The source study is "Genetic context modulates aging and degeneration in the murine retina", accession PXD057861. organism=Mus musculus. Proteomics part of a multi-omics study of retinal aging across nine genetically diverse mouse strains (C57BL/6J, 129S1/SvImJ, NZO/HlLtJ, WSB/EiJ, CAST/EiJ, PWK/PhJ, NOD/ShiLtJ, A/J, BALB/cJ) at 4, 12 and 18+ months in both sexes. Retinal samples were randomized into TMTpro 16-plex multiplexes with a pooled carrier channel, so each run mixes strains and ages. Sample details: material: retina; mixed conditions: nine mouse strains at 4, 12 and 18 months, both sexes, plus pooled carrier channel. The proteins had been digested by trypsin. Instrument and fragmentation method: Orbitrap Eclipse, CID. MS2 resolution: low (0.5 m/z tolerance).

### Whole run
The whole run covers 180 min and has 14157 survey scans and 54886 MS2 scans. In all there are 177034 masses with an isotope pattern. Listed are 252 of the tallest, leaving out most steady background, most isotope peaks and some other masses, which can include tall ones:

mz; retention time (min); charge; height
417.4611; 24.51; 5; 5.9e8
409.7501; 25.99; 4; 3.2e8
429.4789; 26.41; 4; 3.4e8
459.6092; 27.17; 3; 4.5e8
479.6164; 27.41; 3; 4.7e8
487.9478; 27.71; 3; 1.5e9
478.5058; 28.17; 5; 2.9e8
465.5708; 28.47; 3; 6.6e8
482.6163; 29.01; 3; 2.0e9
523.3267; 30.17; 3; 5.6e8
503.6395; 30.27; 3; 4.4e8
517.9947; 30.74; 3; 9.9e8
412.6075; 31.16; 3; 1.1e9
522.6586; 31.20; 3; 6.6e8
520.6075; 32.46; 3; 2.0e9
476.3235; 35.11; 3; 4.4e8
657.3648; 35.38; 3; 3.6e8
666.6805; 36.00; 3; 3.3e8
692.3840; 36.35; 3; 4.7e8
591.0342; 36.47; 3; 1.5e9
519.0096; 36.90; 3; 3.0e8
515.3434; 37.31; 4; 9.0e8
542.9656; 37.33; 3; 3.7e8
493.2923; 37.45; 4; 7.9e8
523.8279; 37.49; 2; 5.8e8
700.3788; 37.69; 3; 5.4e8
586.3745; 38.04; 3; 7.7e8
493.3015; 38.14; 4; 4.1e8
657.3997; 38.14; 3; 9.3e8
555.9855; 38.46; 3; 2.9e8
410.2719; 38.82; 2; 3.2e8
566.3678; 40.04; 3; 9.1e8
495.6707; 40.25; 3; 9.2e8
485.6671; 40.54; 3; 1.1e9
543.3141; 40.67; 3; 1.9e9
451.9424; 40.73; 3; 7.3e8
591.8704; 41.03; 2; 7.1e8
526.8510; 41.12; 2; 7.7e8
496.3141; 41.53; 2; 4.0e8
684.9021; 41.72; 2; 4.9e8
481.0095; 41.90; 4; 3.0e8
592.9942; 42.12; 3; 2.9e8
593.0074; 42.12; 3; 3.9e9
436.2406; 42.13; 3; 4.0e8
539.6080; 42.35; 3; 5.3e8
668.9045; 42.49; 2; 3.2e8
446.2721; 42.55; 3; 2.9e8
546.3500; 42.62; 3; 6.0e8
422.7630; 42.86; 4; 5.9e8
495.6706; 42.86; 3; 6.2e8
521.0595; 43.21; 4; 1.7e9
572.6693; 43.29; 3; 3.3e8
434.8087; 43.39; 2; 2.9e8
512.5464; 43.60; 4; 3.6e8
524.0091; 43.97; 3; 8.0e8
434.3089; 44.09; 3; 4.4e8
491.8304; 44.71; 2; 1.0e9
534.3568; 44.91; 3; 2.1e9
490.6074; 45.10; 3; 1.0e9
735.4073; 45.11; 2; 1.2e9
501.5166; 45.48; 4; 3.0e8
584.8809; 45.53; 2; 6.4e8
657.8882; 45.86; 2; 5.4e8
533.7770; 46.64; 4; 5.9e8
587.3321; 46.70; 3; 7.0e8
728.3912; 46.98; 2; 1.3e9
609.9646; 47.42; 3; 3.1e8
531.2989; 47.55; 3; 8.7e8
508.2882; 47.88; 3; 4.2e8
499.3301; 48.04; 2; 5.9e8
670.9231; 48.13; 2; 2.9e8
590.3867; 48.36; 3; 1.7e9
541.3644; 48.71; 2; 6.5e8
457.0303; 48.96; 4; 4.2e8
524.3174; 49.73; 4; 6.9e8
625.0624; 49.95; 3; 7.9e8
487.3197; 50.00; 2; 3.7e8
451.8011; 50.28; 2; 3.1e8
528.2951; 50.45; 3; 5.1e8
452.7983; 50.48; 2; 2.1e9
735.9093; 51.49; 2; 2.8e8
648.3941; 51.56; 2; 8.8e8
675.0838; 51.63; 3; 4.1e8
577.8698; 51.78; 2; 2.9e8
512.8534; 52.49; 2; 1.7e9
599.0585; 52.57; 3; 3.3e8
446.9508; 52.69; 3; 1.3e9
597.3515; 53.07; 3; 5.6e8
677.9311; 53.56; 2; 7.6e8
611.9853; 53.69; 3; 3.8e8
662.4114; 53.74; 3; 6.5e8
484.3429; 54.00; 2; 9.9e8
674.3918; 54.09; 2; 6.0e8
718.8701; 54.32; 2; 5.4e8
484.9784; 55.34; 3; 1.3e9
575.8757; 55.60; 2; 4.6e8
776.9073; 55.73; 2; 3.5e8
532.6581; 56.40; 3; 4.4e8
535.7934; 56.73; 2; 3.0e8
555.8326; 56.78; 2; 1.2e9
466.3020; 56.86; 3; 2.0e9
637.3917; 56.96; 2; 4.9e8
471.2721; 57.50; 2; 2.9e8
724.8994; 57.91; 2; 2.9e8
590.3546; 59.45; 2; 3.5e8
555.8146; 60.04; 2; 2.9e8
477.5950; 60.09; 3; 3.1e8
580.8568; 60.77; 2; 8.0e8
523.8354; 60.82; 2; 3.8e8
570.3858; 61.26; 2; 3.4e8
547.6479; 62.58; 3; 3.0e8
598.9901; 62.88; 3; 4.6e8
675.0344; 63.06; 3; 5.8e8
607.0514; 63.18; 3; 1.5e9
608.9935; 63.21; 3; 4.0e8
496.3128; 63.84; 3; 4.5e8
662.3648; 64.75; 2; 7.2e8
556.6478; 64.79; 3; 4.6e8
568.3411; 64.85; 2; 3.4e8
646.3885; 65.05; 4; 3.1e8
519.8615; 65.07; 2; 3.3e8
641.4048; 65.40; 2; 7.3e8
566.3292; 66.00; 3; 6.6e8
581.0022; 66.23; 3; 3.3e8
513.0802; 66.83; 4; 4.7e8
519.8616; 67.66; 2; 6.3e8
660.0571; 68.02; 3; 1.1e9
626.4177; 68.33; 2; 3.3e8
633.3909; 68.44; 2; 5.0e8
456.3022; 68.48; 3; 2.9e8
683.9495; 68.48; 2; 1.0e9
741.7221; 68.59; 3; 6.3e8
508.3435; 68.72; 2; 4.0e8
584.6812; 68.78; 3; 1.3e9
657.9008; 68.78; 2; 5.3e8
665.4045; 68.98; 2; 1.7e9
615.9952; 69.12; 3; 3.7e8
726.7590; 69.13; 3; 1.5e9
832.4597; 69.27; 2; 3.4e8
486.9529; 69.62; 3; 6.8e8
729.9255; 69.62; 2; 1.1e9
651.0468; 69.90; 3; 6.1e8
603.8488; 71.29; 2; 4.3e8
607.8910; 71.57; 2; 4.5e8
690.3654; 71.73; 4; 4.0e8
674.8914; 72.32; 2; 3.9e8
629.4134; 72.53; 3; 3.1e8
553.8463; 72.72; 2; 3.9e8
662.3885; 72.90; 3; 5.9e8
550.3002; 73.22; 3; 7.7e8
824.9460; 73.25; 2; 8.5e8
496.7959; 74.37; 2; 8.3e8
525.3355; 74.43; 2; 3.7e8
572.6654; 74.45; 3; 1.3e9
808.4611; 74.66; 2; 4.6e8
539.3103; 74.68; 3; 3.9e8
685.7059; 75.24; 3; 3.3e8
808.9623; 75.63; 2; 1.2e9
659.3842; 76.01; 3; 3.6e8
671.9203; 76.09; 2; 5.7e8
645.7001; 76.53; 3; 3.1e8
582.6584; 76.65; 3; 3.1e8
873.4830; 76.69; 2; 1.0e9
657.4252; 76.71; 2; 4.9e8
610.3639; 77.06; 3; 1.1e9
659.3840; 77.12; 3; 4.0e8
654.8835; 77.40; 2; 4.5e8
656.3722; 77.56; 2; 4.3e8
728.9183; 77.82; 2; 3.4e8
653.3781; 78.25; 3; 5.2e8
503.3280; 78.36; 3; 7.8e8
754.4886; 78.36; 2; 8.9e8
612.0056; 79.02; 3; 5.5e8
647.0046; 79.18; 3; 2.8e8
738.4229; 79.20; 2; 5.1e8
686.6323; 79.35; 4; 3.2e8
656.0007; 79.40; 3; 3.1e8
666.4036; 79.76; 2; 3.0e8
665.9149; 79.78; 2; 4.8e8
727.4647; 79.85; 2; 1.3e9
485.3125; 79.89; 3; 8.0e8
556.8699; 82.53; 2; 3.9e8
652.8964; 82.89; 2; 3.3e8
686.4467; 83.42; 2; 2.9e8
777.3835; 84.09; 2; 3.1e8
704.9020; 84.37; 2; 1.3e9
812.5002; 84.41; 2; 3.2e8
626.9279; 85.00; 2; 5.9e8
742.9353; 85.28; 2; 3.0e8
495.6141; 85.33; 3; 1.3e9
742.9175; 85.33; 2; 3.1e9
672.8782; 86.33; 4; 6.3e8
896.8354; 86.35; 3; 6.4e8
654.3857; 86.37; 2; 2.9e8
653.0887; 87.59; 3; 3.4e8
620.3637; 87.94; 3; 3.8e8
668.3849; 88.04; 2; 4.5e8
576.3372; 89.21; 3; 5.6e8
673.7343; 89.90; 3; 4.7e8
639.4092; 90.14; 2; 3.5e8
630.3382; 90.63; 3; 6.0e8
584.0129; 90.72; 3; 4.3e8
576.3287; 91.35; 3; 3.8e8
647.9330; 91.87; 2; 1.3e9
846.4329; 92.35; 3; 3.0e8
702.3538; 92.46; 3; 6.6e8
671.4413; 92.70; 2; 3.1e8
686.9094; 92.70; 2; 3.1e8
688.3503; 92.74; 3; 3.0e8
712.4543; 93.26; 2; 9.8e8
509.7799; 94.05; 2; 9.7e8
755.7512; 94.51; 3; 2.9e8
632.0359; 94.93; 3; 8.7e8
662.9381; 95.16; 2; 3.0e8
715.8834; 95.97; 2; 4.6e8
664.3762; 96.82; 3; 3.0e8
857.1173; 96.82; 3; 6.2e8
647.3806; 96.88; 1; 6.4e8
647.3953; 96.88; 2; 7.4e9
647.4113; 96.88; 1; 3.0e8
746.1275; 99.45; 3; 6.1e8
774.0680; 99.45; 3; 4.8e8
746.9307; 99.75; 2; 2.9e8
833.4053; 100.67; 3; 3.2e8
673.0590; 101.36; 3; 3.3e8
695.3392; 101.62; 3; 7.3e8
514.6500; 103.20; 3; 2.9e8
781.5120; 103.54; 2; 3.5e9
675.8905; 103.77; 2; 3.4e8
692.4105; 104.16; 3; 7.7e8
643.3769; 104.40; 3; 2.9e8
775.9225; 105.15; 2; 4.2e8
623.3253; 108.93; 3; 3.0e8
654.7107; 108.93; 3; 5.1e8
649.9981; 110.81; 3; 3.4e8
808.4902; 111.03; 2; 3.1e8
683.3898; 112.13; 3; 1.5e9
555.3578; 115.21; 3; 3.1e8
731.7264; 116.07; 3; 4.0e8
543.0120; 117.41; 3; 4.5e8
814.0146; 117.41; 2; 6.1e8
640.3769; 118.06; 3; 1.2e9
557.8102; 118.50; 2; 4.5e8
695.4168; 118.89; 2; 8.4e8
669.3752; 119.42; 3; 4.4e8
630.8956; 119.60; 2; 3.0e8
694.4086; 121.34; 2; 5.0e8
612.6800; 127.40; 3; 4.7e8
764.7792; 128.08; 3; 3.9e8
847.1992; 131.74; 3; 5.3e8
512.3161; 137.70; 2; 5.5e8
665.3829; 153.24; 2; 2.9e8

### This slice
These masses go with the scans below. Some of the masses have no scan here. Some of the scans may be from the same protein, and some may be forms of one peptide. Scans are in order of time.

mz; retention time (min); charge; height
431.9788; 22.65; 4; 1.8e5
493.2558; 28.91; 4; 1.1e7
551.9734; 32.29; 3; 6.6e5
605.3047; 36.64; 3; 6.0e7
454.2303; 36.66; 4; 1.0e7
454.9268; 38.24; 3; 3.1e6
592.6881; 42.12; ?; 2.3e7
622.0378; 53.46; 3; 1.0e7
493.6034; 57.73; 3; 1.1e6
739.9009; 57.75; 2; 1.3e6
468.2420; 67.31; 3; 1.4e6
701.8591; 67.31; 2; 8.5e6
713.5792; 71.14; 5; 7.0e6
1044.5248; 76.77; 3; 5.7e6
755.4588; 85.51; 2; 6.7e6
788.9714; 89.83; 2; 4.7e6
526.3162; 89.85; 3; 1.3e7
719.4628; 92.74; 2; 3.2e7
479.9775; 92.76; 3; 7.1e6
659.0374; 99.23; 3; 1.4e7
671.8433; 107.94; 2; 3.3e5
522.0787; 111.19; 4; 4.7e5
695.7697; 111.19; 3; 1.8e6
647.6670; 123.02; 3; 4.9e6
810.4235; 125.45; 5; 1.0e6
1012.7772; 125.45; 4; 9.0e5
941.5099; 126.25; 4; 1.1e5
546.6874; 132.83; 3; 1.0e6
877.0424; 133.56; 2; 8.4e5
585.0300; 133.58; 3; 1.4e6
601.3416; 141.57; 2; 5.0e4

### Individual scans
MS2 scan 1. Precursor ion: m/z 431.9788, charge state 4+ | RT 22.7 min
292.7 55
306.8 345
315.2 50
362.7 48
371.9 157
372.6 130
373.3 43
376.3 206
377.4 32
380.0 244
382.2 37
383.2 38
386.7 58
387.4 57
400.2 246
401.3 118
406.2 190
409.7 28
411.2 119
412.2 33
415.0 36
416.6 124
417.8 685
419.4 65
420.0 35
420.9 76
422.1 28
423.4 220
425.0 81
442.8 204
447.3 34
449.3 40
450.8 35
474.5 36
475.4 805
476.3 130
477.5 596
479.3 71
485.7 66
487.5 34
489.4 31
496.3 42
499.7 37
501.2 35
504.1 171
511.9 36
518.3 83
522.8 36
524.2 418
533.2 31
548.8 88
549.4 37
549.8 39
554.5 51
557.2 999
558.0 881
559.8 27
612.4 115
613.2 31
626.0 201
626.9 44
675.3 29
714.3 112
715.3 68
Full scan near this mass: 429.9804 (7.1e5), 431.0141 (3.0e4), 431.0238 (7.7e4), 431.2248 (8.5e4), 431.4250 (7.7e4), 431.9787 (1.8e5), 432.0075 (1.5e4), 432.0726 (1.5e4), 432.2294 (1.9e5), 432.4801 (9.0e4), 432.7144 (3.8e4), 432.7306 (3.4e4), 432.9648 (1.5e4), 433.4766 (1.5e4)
Leading candidate: (tmtpro)-AVHC(cam)GQRPDQPR, confident, 99%
From: Round spermatid basic protein 1-like (Rsbn1l, D3Z0K6)
Peak assignments:
400.2 → y3 +QPR
477.5 → y8^2
626.0 → y10^2 +HC(cam)
417.8 → y10^3
376.3 → b1 +(tmtpro)-A
475.4 → b2 +V
382.2 → y3-H2O
447.3 → a2
306.8 → b3^2 or y5^2
371.9 → y9^3 or b7^3
557.2 → y9^2 or b7^2
612.4 → y5 or b3
377.4 → b1 isotope
476.3 → b2 isotope

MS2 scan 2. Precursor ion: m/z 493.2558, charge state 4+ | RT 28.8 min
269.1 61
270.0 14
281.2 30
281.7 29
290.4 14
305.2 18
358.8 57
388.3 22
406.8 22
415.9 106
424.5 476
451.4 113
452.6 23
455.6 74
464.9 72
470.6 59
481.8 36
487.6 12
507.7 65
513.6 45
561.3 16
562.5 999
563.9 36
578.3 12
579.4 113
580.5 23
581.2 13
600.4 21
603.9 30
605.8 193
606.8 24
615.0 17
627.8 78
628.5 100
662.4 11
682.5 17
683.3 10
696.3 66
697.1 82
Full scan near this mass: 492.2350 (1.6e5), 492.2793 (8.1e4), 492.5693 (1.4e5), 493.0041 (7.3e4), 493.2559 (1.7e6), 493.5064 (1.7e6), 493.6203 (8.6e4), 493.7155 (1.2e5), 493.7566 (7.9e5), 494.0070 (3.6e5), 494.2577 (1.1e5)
Leading candidate: (tmtpro)-RQC(cam)MQDMHQK(tmtpro), confident, 99%
From: Phosducin (Pdc, Q9QW08)
Peak assignments:
451.4 → y1 +K(tmtpro)
579.4 → y2 +Q
424.5 → y4^2 +MH
481.8 → y5^2 +D
562.5 → b6^2
627.8 → b7^2 +M
696.3 → b8^2 +H
580.5 → y2 isotope

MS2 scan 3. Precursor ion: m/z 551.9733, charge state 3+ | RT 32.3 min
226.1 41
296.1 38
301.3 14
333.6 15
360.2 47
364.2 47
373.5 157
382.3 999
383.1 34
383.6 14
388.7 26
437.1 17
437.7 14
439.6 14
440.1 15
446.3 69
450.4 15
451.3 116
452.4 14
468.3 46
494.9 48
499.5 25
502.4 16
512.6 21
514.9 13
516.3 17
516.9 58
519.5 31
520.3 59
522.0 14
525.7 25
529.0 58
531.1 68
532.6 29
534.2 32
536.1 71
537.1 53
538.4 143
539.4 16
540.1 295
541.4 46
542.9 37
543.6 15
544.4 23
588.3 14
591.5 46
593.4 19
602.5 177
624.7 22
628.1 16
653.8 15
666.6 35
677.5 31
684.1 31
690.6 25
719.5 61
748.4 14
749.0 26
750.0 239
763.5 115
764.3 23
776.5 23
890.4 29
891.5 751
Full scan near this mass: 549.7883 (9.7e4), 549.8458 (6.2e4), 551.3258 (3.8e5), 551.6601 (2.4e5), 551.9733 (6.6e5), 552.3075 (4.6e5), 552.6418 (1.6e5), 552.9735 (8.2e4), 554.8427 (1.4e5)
Leading candidate: (tmtpro)-SAGAQGDPQSK(tmtpro), confident, 99%
From: IQ motif and SEC7 domain-containing protein 3 (Iqsec3, Q3TES0)
Peak assignments:
451.3 → y1 +K(tmtpro)
538.4 → y2 +S
666.6 → y3 +Q
763.5 → y4 +P
382.3 → y4^2
468.3 → y6^2 +GD
520.3 → b3 +(tmtpro)-SAG
591.5 → b4 +A
719.5 → b5 +Q
360.2 → b5^2
776.5 → b6 +G
891.5 → b7 +D
494.9 → b8^2 +P
602.5 → b10^2 +QS
364.2 → a1
452.4 → y1 isotope
539.4 → y2 isotope
764.3 → y4 isotope

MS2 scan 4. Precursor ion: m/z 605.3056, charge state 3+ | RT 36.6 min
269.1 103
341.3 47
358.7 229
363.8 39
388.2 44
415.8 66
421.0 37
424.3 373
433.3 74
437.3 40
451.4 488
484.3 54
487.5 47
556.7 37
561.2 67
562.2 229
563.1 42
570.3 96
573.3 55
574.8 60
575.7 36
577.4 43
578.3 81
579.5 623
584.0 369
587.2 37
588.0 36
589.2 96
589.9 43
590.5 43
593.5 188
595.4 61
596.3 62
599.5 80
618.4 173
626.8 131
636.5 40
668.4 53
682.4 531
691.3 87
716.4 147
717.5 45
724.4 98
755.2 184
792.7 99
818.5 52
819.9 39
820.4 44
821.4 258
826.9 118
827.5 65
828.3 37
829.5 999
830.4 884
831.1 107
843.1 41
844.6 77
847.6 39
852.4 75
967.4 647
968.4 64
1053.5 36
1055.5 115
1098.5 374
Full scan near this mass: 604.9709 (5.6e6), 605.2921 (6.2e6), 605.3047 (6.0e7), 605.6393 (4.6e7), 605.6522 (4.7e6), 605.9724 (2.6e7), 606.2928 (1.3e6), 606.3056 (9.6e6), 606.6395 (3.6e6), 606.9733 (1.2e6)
Against scan 2, this peptide measures about 156.10 Da lighter. Shared peaks include that scan's y1, y2 and y4^2. Moved by the same mass, divided by the ion's charge: scan 2's b6^2 to 484.3 (b5^2 here), b8^2 to 618.4 (b7^2 here).
Leading candidate: (tmtpro)-QC(cam)MQDMHQK(tmtpro), confident, 99%
From: Phosducin (Pdc, Q9QW08)
Peak assignments:
451.4 → y1 +K(tmtpro)
579.5 → y2 +Q
716.4 → y3 +H
847.6 → y4 +M
424.3 → y4^2
691.3 → y8^2
433.3 → b1 +(tmtpro)-Q
593.5 → b2 +C(cam)
724.4 → b3 +M
852.4 → b4 +Q
967.4 → b5 +D
484.3 → b5^2
1098.5 → b6 +M
618.4 → b7^2 +H
682.4 → b8^2 +Q
599.5 → parent-H2O^3
717.5 → y3 isotope
968.4 → b5 isotope

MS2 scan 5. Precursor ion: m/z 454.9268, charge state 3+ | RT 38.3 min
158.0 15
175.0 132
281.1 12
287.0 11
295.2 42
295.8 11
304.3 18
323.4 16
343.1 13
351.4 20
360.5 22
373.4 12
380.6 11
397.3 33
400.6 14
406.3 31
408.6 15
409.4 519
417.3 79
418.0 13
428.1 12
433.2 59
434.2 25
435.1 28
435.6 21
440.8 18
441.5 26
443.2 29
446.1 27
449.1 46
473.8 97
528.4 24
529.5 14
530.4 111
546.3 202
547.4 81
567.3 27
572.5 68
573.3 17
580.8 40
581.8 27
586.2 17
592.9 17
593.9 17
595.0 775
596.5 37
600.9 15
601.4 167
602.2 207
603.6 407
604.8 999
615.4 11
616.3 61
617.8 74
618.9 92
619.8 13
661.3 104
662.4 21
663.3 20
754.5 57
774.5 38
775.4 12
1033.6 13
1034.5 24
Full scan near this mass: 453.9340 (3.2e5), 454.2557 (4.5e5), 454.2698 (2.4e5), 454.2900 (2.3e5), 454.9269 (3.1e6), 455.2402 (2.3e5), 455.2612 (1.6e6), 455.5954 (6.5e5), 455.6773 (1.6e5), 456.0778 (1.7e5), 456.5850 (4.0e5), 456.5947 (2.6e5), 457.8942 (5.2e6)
Leading candidate: (tmtpro)-QRIDELER, confident, 99%
From: IQ motif and SEC7 domain-containing protein 3 (Iqsec3, Q3TES0)
Peak assignments:
175.0 → y1 +R
417.3 → y3 +LE
546.3 → y4 +E
661.3 → y5 +D
774.5 → y6 +I
433.2 → b1 +(tmtpro)-Q
295.2 → b2^2 +R
409.4 → b4^2 +ID
473.8 → b5^2 +E
530.4 → b6^2 +L
595.0 → b7^2 +E
547.4 → y4 isotope
662.4 → y5 isotope
775.4 → y6 isotope

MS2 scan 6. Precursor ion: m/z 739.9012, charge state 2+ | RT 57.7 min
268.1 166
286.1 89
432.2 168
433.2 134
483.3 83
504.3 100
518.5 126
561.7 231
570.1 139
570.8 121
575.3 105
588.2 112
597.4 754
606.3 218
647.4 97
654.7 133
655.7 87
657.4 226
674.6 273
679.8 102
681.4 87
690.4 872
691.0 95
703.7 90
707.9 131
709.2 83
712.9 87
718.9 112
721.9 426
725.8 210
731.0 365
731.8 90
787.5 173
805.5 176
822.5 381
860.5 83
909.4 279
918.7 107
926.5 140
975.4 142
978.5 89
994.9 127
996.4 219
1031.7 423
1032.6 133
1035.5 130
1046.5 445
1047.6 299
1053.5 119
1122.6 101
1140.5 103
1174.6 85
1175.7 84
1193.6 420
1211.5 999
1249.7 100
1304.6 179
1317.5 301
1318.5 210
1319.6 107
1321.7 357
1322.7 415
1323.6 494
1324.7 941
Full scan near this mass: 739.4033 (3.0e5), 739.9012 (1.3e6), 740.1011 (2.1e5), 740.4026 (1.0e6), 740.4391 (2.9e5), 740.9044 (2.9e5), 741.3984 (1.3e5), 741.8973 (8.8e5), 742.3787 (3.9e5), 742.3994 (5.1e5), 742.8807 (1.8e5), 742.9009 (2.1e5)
Leading candidate: (tmtpro)-QAAVLMEQER, confident, 99%
From: Splicing factor 3B subunit 2 (Sf3b2, Q3UJB0)
Peak assignments:
432.2 → y3 +QER
805.5 → y6 +LME
975.4 → y8 +AV
1046.5 → y9 +A
504.3 → b2 +(tmtpro)-QA
575.3 → b3 +A
674.6 → b4 +V
918.7 → b6 +LM
1304.6 → b9 +EQE
286.1 → y2-H2O
657.4 → b4-NH3
787.5 → b5 or y6-H2O
731.0 → parent-H2O^2

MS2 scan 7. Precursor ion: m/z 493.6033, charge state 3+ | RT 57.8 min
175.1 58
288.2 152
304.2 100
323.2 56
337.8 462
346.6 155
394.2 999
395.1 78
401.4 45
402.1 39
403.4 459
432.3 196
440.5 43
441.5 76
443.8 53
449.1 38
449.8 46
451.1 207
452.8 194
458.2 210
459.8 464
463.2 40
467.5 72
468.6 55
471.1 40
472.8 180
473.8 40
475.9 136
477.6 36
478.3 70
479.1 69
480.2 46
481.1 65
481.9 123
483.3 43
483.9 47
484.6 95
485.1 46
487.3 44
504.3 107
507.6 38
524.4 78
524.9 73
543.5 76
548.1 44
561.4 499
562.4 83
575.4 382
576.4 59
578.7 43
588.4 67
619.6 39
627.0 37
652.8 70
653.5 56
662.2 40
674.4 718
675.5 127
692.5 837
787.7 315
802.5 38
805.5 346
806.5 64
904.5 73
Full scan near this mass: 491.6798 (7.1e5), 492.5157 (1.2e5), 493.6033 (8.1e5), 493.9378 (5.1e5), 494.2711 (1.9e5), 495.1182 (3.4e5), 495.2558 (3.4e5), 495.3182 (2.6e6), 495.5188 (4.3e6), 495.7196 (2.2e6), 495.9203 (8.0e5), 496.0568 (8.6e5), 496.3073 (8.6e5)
Same neutral mass as scan 6, in a different charge state and at about the same time. Shared peaks include that scan's b2, b3, b4, y3 and y6.
Leading candidate: (tmtpro)-QAAVLMEQER, confident, 99%
From: Splicing factor 3B subunit 2 (Sf3b2, Q3UJB0)
Peak assignments:
175.1 → y1 +R
304.2 → y2 +E
432.3 → y3 +Q
561.4 → y4 +E
692.5 → y5 +M
346.6 → y5^2
805.5 → y6 +L
403.4 → y6^2
904.5 → y7 +V
452.8 → y7^2
504.3 → b2 +(tmtpro)-QA
575.4 → b3 +A
288.2 → b3^2
674.4 → b4 +V
787.7 → b5 +L
394.2 → b5^2
459.8 → b6^2 +M
487.3 → b2-NH3
451.1 → b6-H2O^2
337.8 → b4^2 or y5-H2O^2
562.4 → y4 isotope
576.4 → b3 isotope
675.5 → b4 isotope
806.5 → y6 isotope

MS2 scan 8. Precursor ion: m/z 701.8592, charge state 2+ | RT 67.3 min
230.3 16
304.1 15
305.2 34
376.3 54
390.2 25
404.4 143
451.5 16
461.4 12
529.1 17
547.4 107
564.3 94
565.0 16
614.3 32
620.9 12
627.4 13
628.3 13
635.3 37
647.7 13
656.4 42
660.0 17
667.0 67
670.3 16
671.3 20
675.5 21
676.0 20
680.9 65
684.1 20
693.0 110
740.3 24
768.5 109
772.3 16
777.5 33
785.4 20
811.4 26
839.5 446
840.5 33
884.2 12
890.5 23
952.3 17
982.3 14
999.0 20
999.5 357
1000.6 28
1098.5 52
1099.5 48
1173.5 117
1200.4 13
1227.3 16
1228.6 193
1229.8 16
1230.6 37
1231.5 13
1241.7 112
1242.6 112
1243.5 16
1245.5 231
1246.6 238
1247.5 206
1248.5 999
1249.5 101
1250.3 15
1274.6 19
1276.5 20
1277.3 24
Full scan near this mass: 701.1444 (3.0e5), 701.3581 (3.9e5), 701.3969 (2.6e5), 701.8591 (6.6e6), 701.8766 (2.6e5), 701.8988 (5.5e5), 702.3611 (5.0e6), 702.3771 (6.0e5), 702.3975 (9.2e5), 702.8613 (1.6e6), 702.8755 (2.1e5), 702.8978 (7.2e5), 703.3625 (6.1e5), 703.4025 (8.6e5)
Leading candidate: (tmtpro)-VC(cam)GFAPYER, probable, 95%
From: Large ribosomal subunit protein eL36 (Rpl36, P47964)
Peak assignments:
635.3 → y5
839.5 → y7 +GF
999.5 → y8 +C(cam)
404.4 → b1 +(tmtpro)-V
768.5 → b4 +C(cam)GF
1228.6 → b8
376.3 → a1
811.4 → a5
564.3 → y4 or b2
693.0 → parent-H2O^2
840.5 → y7 isotope
1000.6 → y8 isotope

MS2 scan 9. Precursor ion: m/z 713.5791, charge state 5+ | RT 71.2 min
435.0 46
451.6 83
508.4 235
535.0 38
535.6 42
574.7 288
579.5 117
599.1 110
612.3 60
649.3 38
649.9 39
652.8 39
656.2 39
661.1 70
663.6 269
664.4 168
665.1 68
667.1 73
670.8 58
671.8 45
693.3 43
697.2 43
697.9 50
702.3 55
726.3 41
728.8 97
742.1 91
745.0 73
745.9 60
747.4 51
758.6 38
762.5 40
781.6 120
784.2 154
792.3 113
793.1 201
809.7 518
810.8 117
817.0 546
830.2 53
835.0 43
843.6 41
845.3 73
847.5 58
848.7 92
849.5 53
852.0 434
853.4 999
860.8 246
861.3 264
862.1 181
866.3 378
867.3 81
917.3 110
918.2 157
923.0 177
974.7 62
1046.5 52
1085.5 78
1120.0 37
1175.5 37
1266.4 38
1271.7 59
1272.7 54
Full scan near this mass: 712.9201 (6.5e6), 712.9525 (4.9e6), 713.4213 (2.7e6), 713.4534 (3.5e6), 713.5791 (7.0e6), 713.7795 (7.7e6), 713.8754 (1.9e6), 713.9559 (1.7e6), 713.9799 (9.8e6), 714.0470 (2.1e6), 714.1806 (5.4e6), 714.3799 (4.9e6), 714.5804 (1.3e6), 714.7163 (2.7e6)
Leading candidate: (tmtpro)-K(tmtpro)MSIQEYELIHQDK(tmtpro)EDESC(cam)LR, confident, 99%
From: Phosducin (Pdc, Q9QW08)
Peak assignments:
792.3 → y10^2
861.3 → y11^2 +H
574.7 → y11^3
917.3 → y12^2 +I
1120.0 → y15^2 +YEL
599.1 → b5^2
663.6 → b6^2 +E
745.0 → b7^2 +Y
809.7 → b8^2 +E
866.3 → b9^2 +L
923.0 → b10^2 +I
852.0 → y11-H2O^2

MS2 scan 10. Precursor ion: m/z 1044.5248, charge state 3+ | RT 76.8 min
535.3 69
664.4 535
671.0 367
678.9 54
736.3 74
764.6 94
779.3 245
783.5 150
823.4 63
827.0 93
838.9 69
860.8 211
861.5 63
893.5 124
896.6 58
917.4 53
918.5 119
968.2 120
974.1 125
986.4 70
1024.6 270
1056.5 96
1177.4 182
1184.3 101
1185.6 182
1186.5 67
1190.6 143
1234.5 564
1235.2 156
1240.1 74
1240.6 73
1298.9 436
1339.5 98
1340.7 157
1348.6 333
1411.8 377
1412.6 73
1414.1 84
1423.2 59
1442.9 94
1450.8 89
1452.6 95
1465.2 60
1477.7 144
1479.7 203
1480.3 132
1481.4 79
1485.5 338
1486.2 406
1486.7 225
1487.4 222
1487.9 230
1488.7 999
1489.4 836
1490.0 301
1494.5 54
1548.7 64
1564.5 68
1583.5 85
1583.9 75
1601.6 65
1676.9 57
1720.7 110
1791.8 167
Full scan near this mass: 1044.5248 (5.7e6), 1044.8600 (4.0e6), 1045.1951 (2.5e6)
Leading candidate: (tmtpro)-MSIQEYELIHQDK(tmtpro)EDESC(cam)LR, confident, 99%
From: Phosducin (Pdc, Q9QW08)
Peak assignments:
535.3 → y4
664.4 → y5 +E
779.3 → y6 +D
1340.7 → y8 +K(tmtpro)E
671.0 → y8^2
1583.9 → y10 +QD
1720.7 → y11 +H
917.4 → y12^2 +I
974.1 → y13^2 +L
1348.6 → y19^2
764.6 → b4
893.5 → b5 +E
1056.5 → b6 +Y
1185.6 → b7 +E
1411.8 → b9 +LI
1548.7 → b10 +H
1676.9 → b11 +Q
838.9 → b11^2
1791.8 → b12 +D
896.6 → b12^2
1177.4 → b14^2 +K(tmtpro)E
1234.5 → b15^2 +D
1479.7 → b19^2
783.5 → y10-H2O^2
1298.9 → b8 or b16^2
1414.1 → b18-H2O^2 or b18-NH3^2
1186.5 → b7 isotope
1412.6 → b9 isotope

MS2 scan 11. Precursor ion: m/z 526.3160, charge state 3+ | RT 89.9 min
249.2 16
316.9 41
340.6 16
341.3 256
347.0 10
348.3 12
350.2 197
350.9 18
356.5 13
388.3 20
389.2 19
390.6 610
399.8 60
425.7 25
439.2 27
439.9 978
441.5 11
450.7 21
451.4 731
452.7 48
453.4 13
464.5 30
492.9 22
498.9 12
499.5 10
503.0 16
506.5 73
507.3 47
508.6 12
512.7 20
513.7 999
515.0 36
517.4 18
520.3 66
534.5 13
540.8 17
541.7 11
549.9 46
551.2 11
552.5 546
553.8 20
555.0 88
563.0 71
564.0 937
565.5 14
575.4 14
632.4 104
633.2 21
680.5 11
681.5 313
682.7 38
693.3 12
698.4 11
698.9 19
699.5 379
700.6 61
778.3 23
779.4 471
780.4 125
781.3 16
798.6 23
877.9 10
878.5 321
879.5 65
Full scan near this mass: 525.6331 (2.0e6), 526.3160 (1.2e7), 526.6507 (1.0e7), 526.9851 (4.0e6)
Leading candidate: (tmtpro)-GNVGFVFTK(tmtpro), probable, 90%
Peak assignments:
451.4 → y1 +K(tmtpro)
552.5 → y2 +T
699.5 → y3 +F
350.2 → y3^2
798.6 → y4 +V
399.8 → y4^2
632.4 → b4
316.9 → b4^2
779.4 → b5 +F
390.6 → b5^2
878.5 → b6 +V
439.9 → b6^2
513.7 → b7^2 +F
564.0 → b8^2 +T
341.3 → y3-H2O^2
555.0 → b8-H2O^2
633.2 → b4 isotope
700.6 → y3 isotope
780.4 → b5 isotope
879.5 → b6 isotope

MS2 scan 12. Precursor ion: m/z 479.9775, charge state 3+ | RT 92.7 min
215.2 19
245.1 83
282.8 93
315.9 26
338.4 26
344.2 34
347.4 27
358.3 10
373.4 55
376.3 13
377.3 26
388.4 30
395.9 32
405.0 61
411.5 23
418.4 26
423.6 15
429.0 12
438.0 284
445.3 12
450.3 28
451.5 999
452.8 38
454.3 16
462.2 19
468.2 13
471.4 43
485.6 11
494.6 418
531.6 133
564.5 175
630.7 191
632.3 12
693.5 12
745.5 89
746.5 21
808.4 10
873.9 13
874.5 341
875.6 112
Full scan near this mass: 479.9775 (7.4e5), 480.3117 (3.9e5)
Leading candidate: (tmtpro)-IIVDELK(tmtpro), confident, 99%
From: Small ribosomal subunit protein RACK1 (Rack1, P68040) (or a close relative)
Peak assignments:
451.5 → y1 +K(tmtpro)
564.5 → y2 +L
282.8 → y2^2
347.4 → y3^2 +E
405.0 → y4^2 +D
418.4 → b1 +(tmtpro)-I
531.6 → b2 +I
630.7 → b3 +V
745.5 → b4 +D
373.4 → b4^2
874.5 → b5 +E
438.0 → b5^2
494.6 → b6^2 +L
395.9 → y4-H2O^2
746.5 → b4 isotope
875.6 → b5 isotope

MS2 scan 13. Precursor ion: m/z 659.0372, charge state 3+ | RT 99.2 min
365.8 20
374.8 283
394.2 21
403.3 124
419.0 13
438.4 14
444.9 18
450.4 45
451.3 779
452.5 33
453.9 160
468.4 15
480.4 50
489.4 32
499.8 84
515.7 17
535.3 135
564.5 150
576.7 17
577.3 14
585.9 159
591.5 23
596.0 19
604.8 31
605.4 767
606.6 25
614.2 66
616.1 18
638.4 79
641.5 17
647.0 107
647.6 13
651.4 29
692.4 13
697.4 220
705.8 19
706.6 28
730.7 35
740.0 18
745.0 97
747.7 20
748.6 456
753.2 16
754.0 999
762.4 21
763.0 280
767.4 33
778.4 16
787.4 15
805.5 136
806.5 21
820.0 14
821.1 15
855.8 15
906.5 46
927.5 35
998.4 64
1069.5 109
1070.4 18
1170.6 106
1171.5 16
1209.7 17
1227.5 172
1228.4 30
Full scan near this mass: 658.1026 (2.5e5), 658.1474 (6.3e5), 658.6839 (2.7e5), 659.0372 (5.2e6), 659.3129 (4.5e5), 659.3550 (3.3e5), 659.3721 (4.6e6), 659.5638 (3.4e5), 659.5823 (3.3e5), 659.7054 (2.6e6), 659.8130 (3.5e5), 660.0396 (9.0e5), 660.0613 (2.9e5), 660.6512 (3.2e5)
Leading candidate: (tmtpro)-YWLC(cam)AATGPSIK(tmtpro), confident, 99%
From: Small ribosomal subunit protein RACK1 (Rack1, P68040)
Peak assignments:
451.3 → y1 +K(tmtpro)
564.5 → y2 +I
651.4 → y3 +S
748.6 → y4 +P
374.8 → y4^2
805.5 → y5 +G
403.3 → y5^2
906.5 → y6 +T
453.9 → y6^2
489.4 → y7^2 +A
604.8 → y9^2 +C(cam)A
767.4 → b3 +(tmtpro)-YWL
927.5 → b4 +C(cam)
998.4 → b5 +A
499.8 → b5^2
1069.5 → b6 +A
535.3 → b6^2
1170.6 → b7 +T
585.9 → b7^2
1227.5 → b8 +G
614.2 → b8^2
706.6 → b10^2 +PS
763.0 → b11^2 +I
480.4 → y7-H2O^2
697.4 → b10-H2O^2
754.0 → b11-H2O^2
452.5 → y1 isotope
806.5 → y5 isotope
1070.4 → b6 isotope
1171.5 → b7 isotope
1228.4 → b8 isotope

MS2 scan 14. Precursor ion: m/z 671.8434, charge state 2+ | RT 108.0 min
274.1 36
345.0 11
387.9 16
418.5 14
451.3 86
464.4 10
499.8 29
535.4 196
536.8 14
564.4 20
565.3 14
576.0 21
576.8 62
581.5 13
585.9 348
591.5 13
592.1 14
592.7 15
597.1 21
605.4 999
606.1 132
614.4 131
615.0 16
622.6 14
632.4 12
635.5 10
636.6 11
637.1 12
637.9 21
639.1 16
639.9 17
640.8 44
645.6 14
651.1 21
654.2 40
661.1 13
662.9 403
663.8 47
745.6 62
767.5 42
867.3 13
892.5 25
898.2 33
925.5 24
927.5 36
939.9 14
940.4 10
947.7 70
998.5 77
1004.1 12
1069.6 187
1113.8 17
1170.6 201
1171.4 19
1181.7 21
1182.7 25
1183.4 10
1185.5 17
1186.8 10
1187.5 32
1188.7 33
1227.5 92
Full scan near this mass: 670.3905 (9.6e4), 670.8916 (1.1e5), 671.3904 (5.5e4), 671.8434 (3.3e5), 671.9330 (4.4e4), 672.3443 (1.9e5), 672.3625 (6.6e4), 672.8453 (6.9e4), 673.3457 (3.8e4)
Relative to scan 13, the neutral mass is about 632.42 Da lighter. Shared peaks include that scan's b3, b4, b5, b6, b7 and b8. Shifted by that mass: that scan's y6 to 274.1 (y3 here).
Leading candidate: (tmtpro)-YWLC(cam)AATGP, confident, 99%
From: Small ribosomal subunit protein RACK1 (Rack1, P68040)
Peak assignments:
274.1 → y3 +TGP
576.0 → y6 +C(cam)AA
654.2 → b2 +(tmtpro)-YW
767.5 → b3 +L
927.5 → b4 +C(cam)
998.5 → b5 +A
1069.6 → b6 +A
1170.6 → b7 +T
1227.5 → b8 +G
662.9 → parent-H2O^2
1171.4 → b7 isotope

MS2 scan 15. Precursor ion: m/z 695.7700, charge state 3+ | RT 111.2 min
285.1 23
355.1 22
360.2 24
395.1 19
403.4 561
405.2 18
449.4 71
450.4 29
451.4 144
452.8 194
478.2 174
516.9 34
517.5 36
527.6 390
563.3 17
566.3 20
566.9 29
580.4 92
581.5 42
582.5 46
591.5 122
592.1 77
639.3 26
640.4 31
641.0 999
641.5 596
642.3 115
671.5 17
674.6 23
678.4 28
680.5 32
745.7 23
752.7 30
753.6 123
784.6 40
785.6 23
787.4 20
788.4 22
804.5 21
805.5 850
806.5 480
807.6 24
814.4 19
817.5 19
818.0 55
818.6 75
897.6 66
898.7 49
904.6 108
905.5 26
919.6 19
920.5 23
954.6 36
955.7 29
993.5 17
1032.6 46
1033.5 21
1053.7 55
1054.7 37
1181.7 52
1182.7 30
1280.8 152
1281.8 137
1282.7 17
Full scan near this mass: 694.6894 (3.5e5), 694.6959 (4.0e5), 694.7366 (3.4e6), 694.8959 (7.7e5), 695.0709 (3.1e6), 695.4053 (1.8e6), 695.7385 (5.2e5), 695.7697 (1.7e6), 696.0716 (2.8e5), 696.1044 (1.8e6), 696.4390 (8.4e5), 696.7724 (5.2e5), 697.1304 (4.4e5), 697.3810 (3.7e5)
Leading candidate: (tmtpro)-VLGPLIGVQVPQEK(tmtpro), confident, 99%
From: Glutathione S-transferase theta-2 (Gstt2, Q61133)
Peak assignments:
451.4 → y1 +K(tmtpro)
580.4 → y2 +E
805.5 → y4 +PQ
403.4 → y4^2
904.6 → y5 +V
452.8 → y5^2
1032.6 → y6 +Q
516.9 → y6^2
566.3 → y7^2 +V
517.5 → b2 +(tmtpro)-VL
671.5 → b4 +GP
784.6 → b5 +L
897.6 → b6 +I
954.6 → b7 +G
478.2 → b7^2
1053.7 → b8 +V
527.6 → b8^2
1181.7 → b9 +Q
591.5 → b9^2
1280.8 → b10 +V
641.0 → b10^2
753.6 → b12^2 +PQ
818.0 → b13^2 +E
788.4 → y4-NH3
582.5 → b9-H2O^2
680.5 → b11-H2O^2
581.5 → y2 isotope
785.6 → b5 isotope
806.5 → y4 isotope
905.5 → y5 isotope
1033.5 → y6 isotope
1054.7 → b8 isotope
1182.7 → b9 isotope
1281.8 → b10 isotope

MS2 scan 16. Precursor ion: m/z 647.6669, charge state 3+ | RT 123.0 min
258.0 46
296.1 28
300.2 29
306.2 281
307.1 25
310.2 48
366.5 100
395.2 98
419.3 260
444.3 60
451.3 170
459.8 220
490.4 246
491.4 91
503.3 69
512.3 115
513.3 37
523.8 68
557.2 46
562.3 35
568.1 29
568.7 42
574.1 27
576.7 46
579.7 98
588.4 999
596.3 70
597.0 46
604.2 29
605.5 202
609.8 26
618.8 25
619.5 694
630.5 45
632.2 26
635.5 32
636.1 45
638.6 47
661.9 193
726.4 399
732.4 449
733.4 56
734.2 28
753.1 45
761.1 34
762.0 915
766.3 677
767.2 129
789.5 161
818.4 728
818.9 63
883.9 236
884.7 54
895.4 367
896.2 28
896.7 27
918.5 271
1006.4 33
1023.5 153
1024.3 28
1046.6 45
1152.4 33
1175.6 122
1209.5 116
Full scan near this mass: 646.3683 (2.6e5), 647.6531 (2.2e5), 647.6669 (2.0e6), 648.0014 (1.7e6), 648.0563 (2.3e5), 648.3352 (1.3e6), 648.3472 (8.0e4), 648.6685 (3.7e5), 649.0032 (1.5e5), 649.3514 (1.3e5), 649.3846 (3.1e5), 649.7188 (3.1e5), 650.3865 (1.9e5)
Leading candidate: (tmtpro)-WQIGEQEFEALMR, confident, 99%
From: Alpha-adducin (Add1, Q9QYC0)
Peak assignments:
306.2 → y2 +MR
419.3 → y3 +L
490.4 → y4 +A
766.3 → y6 +FE
895.4 → y7 +E
1023.5 → y8 +Q
512.3 → y8^2
1152.4 → y9 +E
576.7 → y9^2
1209.5 → y10 +G
605.5 → y10^2
732.4 → b3 +(tmtpro)-WQI
789.5 → b4 +G
395.2 → b4^2
918.5 → b5 +E
459.8 → b5^2
1046.6 → b6 +Q
523.8 → b6^2
1175.6 → b7 +E
588.4 → b7^2
762.0 → b10^2 +FEA
818.4 → b11^2 +L
883.9 → b12^2 +M
503.3 → y8-H2O^2
619.5 → b2 or y5
661.9 → y11^2 or b8^2
733.4 → b3 isotope
767.2 → y6 isotope
1024.3 → y8 isotope

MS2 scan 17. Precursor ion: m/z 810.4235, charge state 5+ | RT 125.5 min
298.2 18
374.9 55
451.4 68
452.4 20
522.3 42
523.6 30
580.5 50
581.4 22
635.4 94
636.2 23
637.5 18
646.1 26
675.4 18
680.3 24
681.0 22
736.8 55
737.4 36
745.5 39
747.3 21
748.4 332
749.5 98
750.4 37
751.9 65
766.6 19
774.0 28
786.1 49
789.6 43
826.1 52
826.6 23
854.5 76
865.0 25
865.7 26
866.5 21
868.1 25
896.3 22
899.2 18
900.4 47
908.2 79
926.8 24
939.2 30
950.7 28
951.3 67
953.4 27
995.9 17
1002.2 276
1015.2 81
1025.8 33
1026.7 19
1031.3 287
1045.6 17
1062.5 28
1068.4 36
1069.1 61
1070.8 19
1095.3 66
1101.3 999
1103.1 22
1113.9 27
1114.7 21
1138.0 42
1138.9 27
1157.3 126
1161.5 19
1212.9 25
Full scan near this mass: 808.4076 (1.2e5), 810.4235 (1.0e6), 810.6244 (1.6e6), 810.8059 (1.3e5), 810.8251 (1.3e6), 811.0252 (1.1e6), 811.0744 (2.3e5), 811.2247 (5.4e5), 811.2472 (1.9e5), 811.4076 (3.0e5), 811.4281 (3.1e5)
Leading candidate: (tmtpro)-C(cam)GLLPISPEALSLGDVAYHDYHGILVDEEEK(tmtpro), confident, 99%
From: Alpha-adducin (Add1, Q9QYC0)
Peak assignments:
451.4 → y1 +K(tmtpro)
580.5 → y2 +E
953.4 → y5 +DEE
1002.2 → y24^3
1031.3 → y25^3 +S
1101.3 → y27^3 +PI
522.3 → b2 +(tmtpro)-C(cam)G
635.4 → b3 +L
748.4 → b4 +L
1157.3 → b29^3
452.4 → y1 isotope
581.4 → y2 isotope
749.5 → b4 isotope

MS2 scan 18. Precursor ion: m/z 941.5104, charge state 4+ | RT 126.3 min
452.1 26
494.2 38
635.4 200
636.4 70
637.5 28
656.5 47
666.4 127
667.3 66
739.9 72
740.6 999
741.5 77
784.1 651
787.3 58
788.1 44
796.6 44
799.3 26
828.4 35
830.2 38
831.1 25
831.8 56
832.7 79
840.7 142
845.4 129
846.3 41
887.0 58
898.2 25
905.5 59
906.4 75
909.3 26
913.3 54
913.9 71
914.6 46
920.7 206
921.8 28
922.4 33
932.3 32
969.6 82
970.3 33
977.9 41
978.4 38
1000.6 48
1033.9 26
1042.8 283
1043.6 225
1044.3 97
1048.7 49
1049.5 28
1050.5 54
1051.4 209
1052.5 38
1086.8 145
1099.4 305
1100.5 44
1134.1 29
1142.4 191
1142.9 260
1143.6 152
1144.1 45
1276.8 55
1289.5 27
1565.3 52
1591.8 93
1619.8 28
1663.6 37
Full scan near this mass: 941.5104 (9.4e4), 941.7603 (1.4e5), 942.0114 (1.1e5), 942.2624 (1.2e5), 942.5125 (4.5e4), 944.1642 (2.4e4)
Leading candidate: (tmtpro)-FTLPGDIDIDSIAYEELSPADK(tmtpro)EPSK(tmtpro), confident, 99%
From: Neuroblastoma amplified sequence (Nbas, E9Q411)
Peak assignments:
635.4 → y3 +PSK(tmtpro)
656.5 → y6^2 +DK(tmtpro)E
740.6 → y8^2 +PA
784.1 → y9^2 +S
840.7 → y10^2 +L
1051.4 → y13^2 +YEE
1086.8 → y14^2 +A
452.1 → b1 +(tmtpro)-F
666.4 → b3 +TL
1048.7 → b7
1276.8 → b9 +DI
1591.8 → b12 +DSI
1042.8 → b16^2
1099.4 → b17^2 +L
1142.4 → b18^2 +S
636.4 → y3 isotope
667.3 → b3 isotope
1049.5 → b7 isotope

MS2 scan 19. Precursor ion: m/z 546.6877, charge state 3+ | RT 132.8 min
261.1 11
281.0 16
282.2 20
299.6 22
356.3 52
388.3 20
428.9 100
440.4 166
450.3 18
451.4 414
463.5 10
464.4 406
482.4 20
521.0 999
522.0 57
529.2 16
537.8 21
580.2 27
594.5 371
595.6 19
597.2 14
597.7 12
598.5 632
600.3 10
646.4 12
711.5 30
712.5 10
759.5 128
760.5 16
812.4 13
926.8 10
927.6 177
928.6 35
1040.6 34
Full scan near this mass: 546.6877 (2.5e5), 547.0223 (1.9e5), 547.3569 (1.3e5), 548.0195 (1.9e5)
Leading candidate: (tmtpro)-IIDLPALFK(tmtpro), confident, 99%
From: Protein-arginine deiminase type-2 (Padi2, Q08642)
Peak assignments:
451.4 → y1 +K(tmtpro)
598.5 → y2 +F
299.6 → y2^2
711.5 → y3 +L
356.3 → y3^2
440.4 → y5^2 +PA
646.4 → b3 +(tmtpro)-IID
759.5 → b4 +L
428.9 → b5^2 +P
927.6 → b6 +A
464.4 → b6^2
1040.6 → b7 +L
521.0 → b7^2
594.5 → b8^2 +F
712.5 → y3 isotope
760.5 → b4 isotope
928.6 → b6 isotope

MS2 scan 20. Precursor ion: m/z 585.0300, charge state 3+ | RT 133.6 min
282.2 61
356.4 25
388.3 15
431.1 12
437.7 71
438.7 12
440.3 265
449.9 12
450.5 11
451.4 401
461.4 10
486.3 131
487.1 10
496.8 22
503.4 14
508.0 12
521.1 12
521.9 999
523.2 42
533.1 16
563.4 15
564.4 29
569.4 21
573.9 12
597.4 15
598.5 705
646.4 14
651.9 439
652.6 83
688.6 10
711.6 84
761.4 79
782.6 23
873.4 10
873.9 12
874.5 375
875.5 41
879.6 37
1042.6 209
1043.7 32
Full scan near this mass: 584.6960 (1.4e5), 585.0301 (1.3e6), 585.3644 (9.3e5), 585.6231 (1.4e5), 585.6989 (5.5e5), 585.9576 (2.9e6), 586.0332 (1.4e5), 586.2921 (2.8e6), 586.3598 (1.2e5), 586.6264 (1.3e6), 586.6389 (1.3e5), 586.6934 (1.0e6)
Compared with scan 19, this peptide measures about 115.03 Da heavier. The peaks in common include that scan's y1, y2, y3, y3^2 and y5^2. Shifted by that mass, divided by the ion's charge: that scan's b3 to 761.4 (b4 here), b4 to 874.5 (b5 here), b5^2 to 486.3 (b6^2 here), b6 to 1042.6 (b7 here), b6^2 to 521.9 (b7^2 here).
Leading candidate: (tmtpro)-DIIDLPALFK(tmtpro), confident, 99%
From: Protein-arginine deiminase type-2 (Padi2, Q08642)
Peak assignments:
451.4 → y1 +K(tmtpro)
598.5 → y2 +F
711.6 → y3 +L
356.4 → y3^2
782.6 → y4 +A
879.6 → y5 +P
440.3 → y5^2
496.8 → y6^2 +L
761.4 → b4
874.5 → b5 +L
437.7 → b5^2
486.3 → b6^2 +P
1042.6 → b7 +A
521.9 → b7^2
651.9 → b9^2 +LF
569.4 → b8-H2O^2
875.5 → b5 isotope
1043.7 → b7 isotope

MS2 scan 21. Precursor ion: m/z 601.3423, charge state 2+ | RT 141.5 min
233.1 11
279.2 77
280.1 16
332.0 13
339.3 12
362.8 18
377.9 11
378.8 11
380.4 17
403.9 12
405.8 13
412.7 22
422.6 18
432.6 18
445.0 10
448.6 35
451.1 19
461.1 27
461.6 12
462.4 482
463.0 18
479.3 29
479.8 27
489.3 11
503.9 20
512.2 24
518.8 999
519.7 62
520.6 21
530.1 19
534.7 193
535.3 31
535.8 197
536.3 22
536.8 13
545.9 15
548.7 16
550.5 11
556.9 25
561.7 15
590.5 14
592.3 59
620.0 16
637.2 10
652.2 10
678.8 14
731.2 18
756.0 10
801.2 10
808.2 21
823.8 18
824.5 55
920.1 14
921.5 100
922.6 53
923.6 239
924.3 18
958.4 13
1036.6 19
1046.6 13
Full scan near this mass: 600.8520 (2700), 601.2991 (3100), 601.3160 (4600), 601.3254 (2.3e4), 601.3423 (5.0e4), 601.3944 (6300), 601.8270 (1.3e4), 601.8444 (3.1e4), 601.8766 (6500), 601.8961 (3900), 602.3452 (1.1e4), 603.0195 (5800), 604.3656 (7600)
Leading candidate: none found

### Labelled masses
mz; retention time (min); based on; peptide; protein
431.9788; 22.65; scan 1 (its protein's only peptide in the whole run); (tmtpro)-AVHC(cam)GQRPDQPR; Rsbn1l (rests on one peptide)
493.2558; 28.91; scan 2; (tmtpro)-RQC(cam)MQDMHQK(tmtpro); Pdc
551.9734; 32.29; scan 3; (tmtpro)-SAGAQGDPQSK(tmtpro); Iqsec3
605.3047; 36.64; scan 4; (tmtpro)-QC(cam)MQDMHQK(tmtpro); Pdc
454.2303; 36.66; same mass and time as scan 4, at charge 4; (tmtpro)-QC(cam)MQDMHQK(tmtpro); Pdc
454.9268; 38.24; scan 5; (tmtpro)-QRIDELER; Iqsec3
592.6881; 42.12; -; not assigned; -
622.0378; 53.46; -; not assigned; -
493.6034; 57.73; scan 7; (tmtpro)-QAAVLMEQER; Sf3b2
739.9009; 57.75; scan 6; (tmtpro)-QAAVLMEQER; Sf3b2
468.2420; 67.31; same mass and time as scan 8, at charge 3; (tmtpro)-VC(cam)GFAPYER; Rpl36
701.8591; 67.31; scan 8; (tmtpro)-VC(cam)GFAPYER; Rpl36
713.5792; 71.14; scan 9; (tmtpro)-K(tmtpro)MSIQEYELIHQDK(tmtpro)EDESC(cam)LR; Pdc
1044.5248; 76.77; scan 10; (tmtpro)-MSIQEYELIHQDK(tmtpro)EDESC(cam)LR; Pdc
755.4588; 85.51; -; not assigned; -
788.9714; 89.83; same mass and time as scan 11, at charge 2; (tmtpro)-GNVGFVFTK(tmtpro); -
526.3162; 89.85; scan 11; (tmtpro)-GNVGFVFTK(tmtpro); -
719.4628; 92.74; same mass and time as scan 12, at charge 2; (tmtpro)-IIVDELK(tmtpro); Rack1 (or a close relative)
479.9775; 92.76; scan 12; (tmtpro)-IIVDELK(tmtpro); Rack1 (or a close relative)
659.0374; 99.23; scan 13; (tmtpro)-YWLC(cam)AATGPSIK(tmtpro); Rack1
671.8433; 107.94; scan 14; (tmtpro)-YWLC(cam)AATGP; Rack1
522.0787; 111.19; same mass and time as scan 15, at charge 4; (tmtpro)-VLGPLIGVQVPQEK(tmtpro); Gstt2
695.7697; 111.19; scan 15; (tmtpro)-VLGPLIGVQVPQEK(tmtpro); Gstt2
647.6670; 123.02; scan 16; (tmtpro)-WQIGEQEFEALMR; Add1
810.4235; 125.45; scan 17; (tmtpro)-C(cam)GLLPISPEALSLGDVAYHDYHGILVDEEEK(tmtpro); Add1
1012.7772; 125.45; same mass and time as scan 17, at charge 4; (tmtpro)-C(cam)GLLPISPEALSLGDVAYHDYHGILVDEEEK(tmtpro); Add1
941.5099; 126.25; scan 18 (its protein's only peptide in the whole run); (tmtpro)-FTLPGDIDIDSIAYEELSPADK(tmtpro)EPSK(tmtpro); Nbas (rests on one peptide)
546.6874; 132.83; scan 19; (tmtpro)-IIDLPALFK(tmtpro); Padi2
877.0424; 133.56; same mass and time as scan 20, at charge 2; (tmtpro)-DIIDLPALFK(tmtpro); Padi2
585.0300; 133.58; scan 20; (tmtpro)-DIIDLPALFK(tmtpro); Padi2
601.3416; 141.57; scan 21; not assigned; -

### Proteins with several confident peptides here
- Scans 2, 4, 9 and 10: 4 peptides of Phosducin (Pdc, Q9QW08). These scans cover residues 69-89 and 93-102 of its 244 residues.
- Scans 3 and 5: 2 peptides of IQ motif and SEC7 domain-containing protein 3 (Iqsec3, Q3TES0). These scans cover residues 34-41 and 1010-1020 of its 1195 residues.
- Scans 12, 13 and 14: 3 peptides of Small ribosomal subunit protein RACK1 (Rack1, P68040). These scans cover residues 246-257 and 265-271 of its 317 residues. 1 of the peptides could also come from a close relative.
- Scans 16 and 17: 2 peptides of Alpha-adducin (Add1, Q9QYC0). These scans cover residues 253-283 and 370-382 of its 735 residues.
- Scans 19 and 20: 2 peptides of Protein-arginine deiminase type-2 (Padi2, Q08642). These scans cover residues 573-582 of its 673 residues.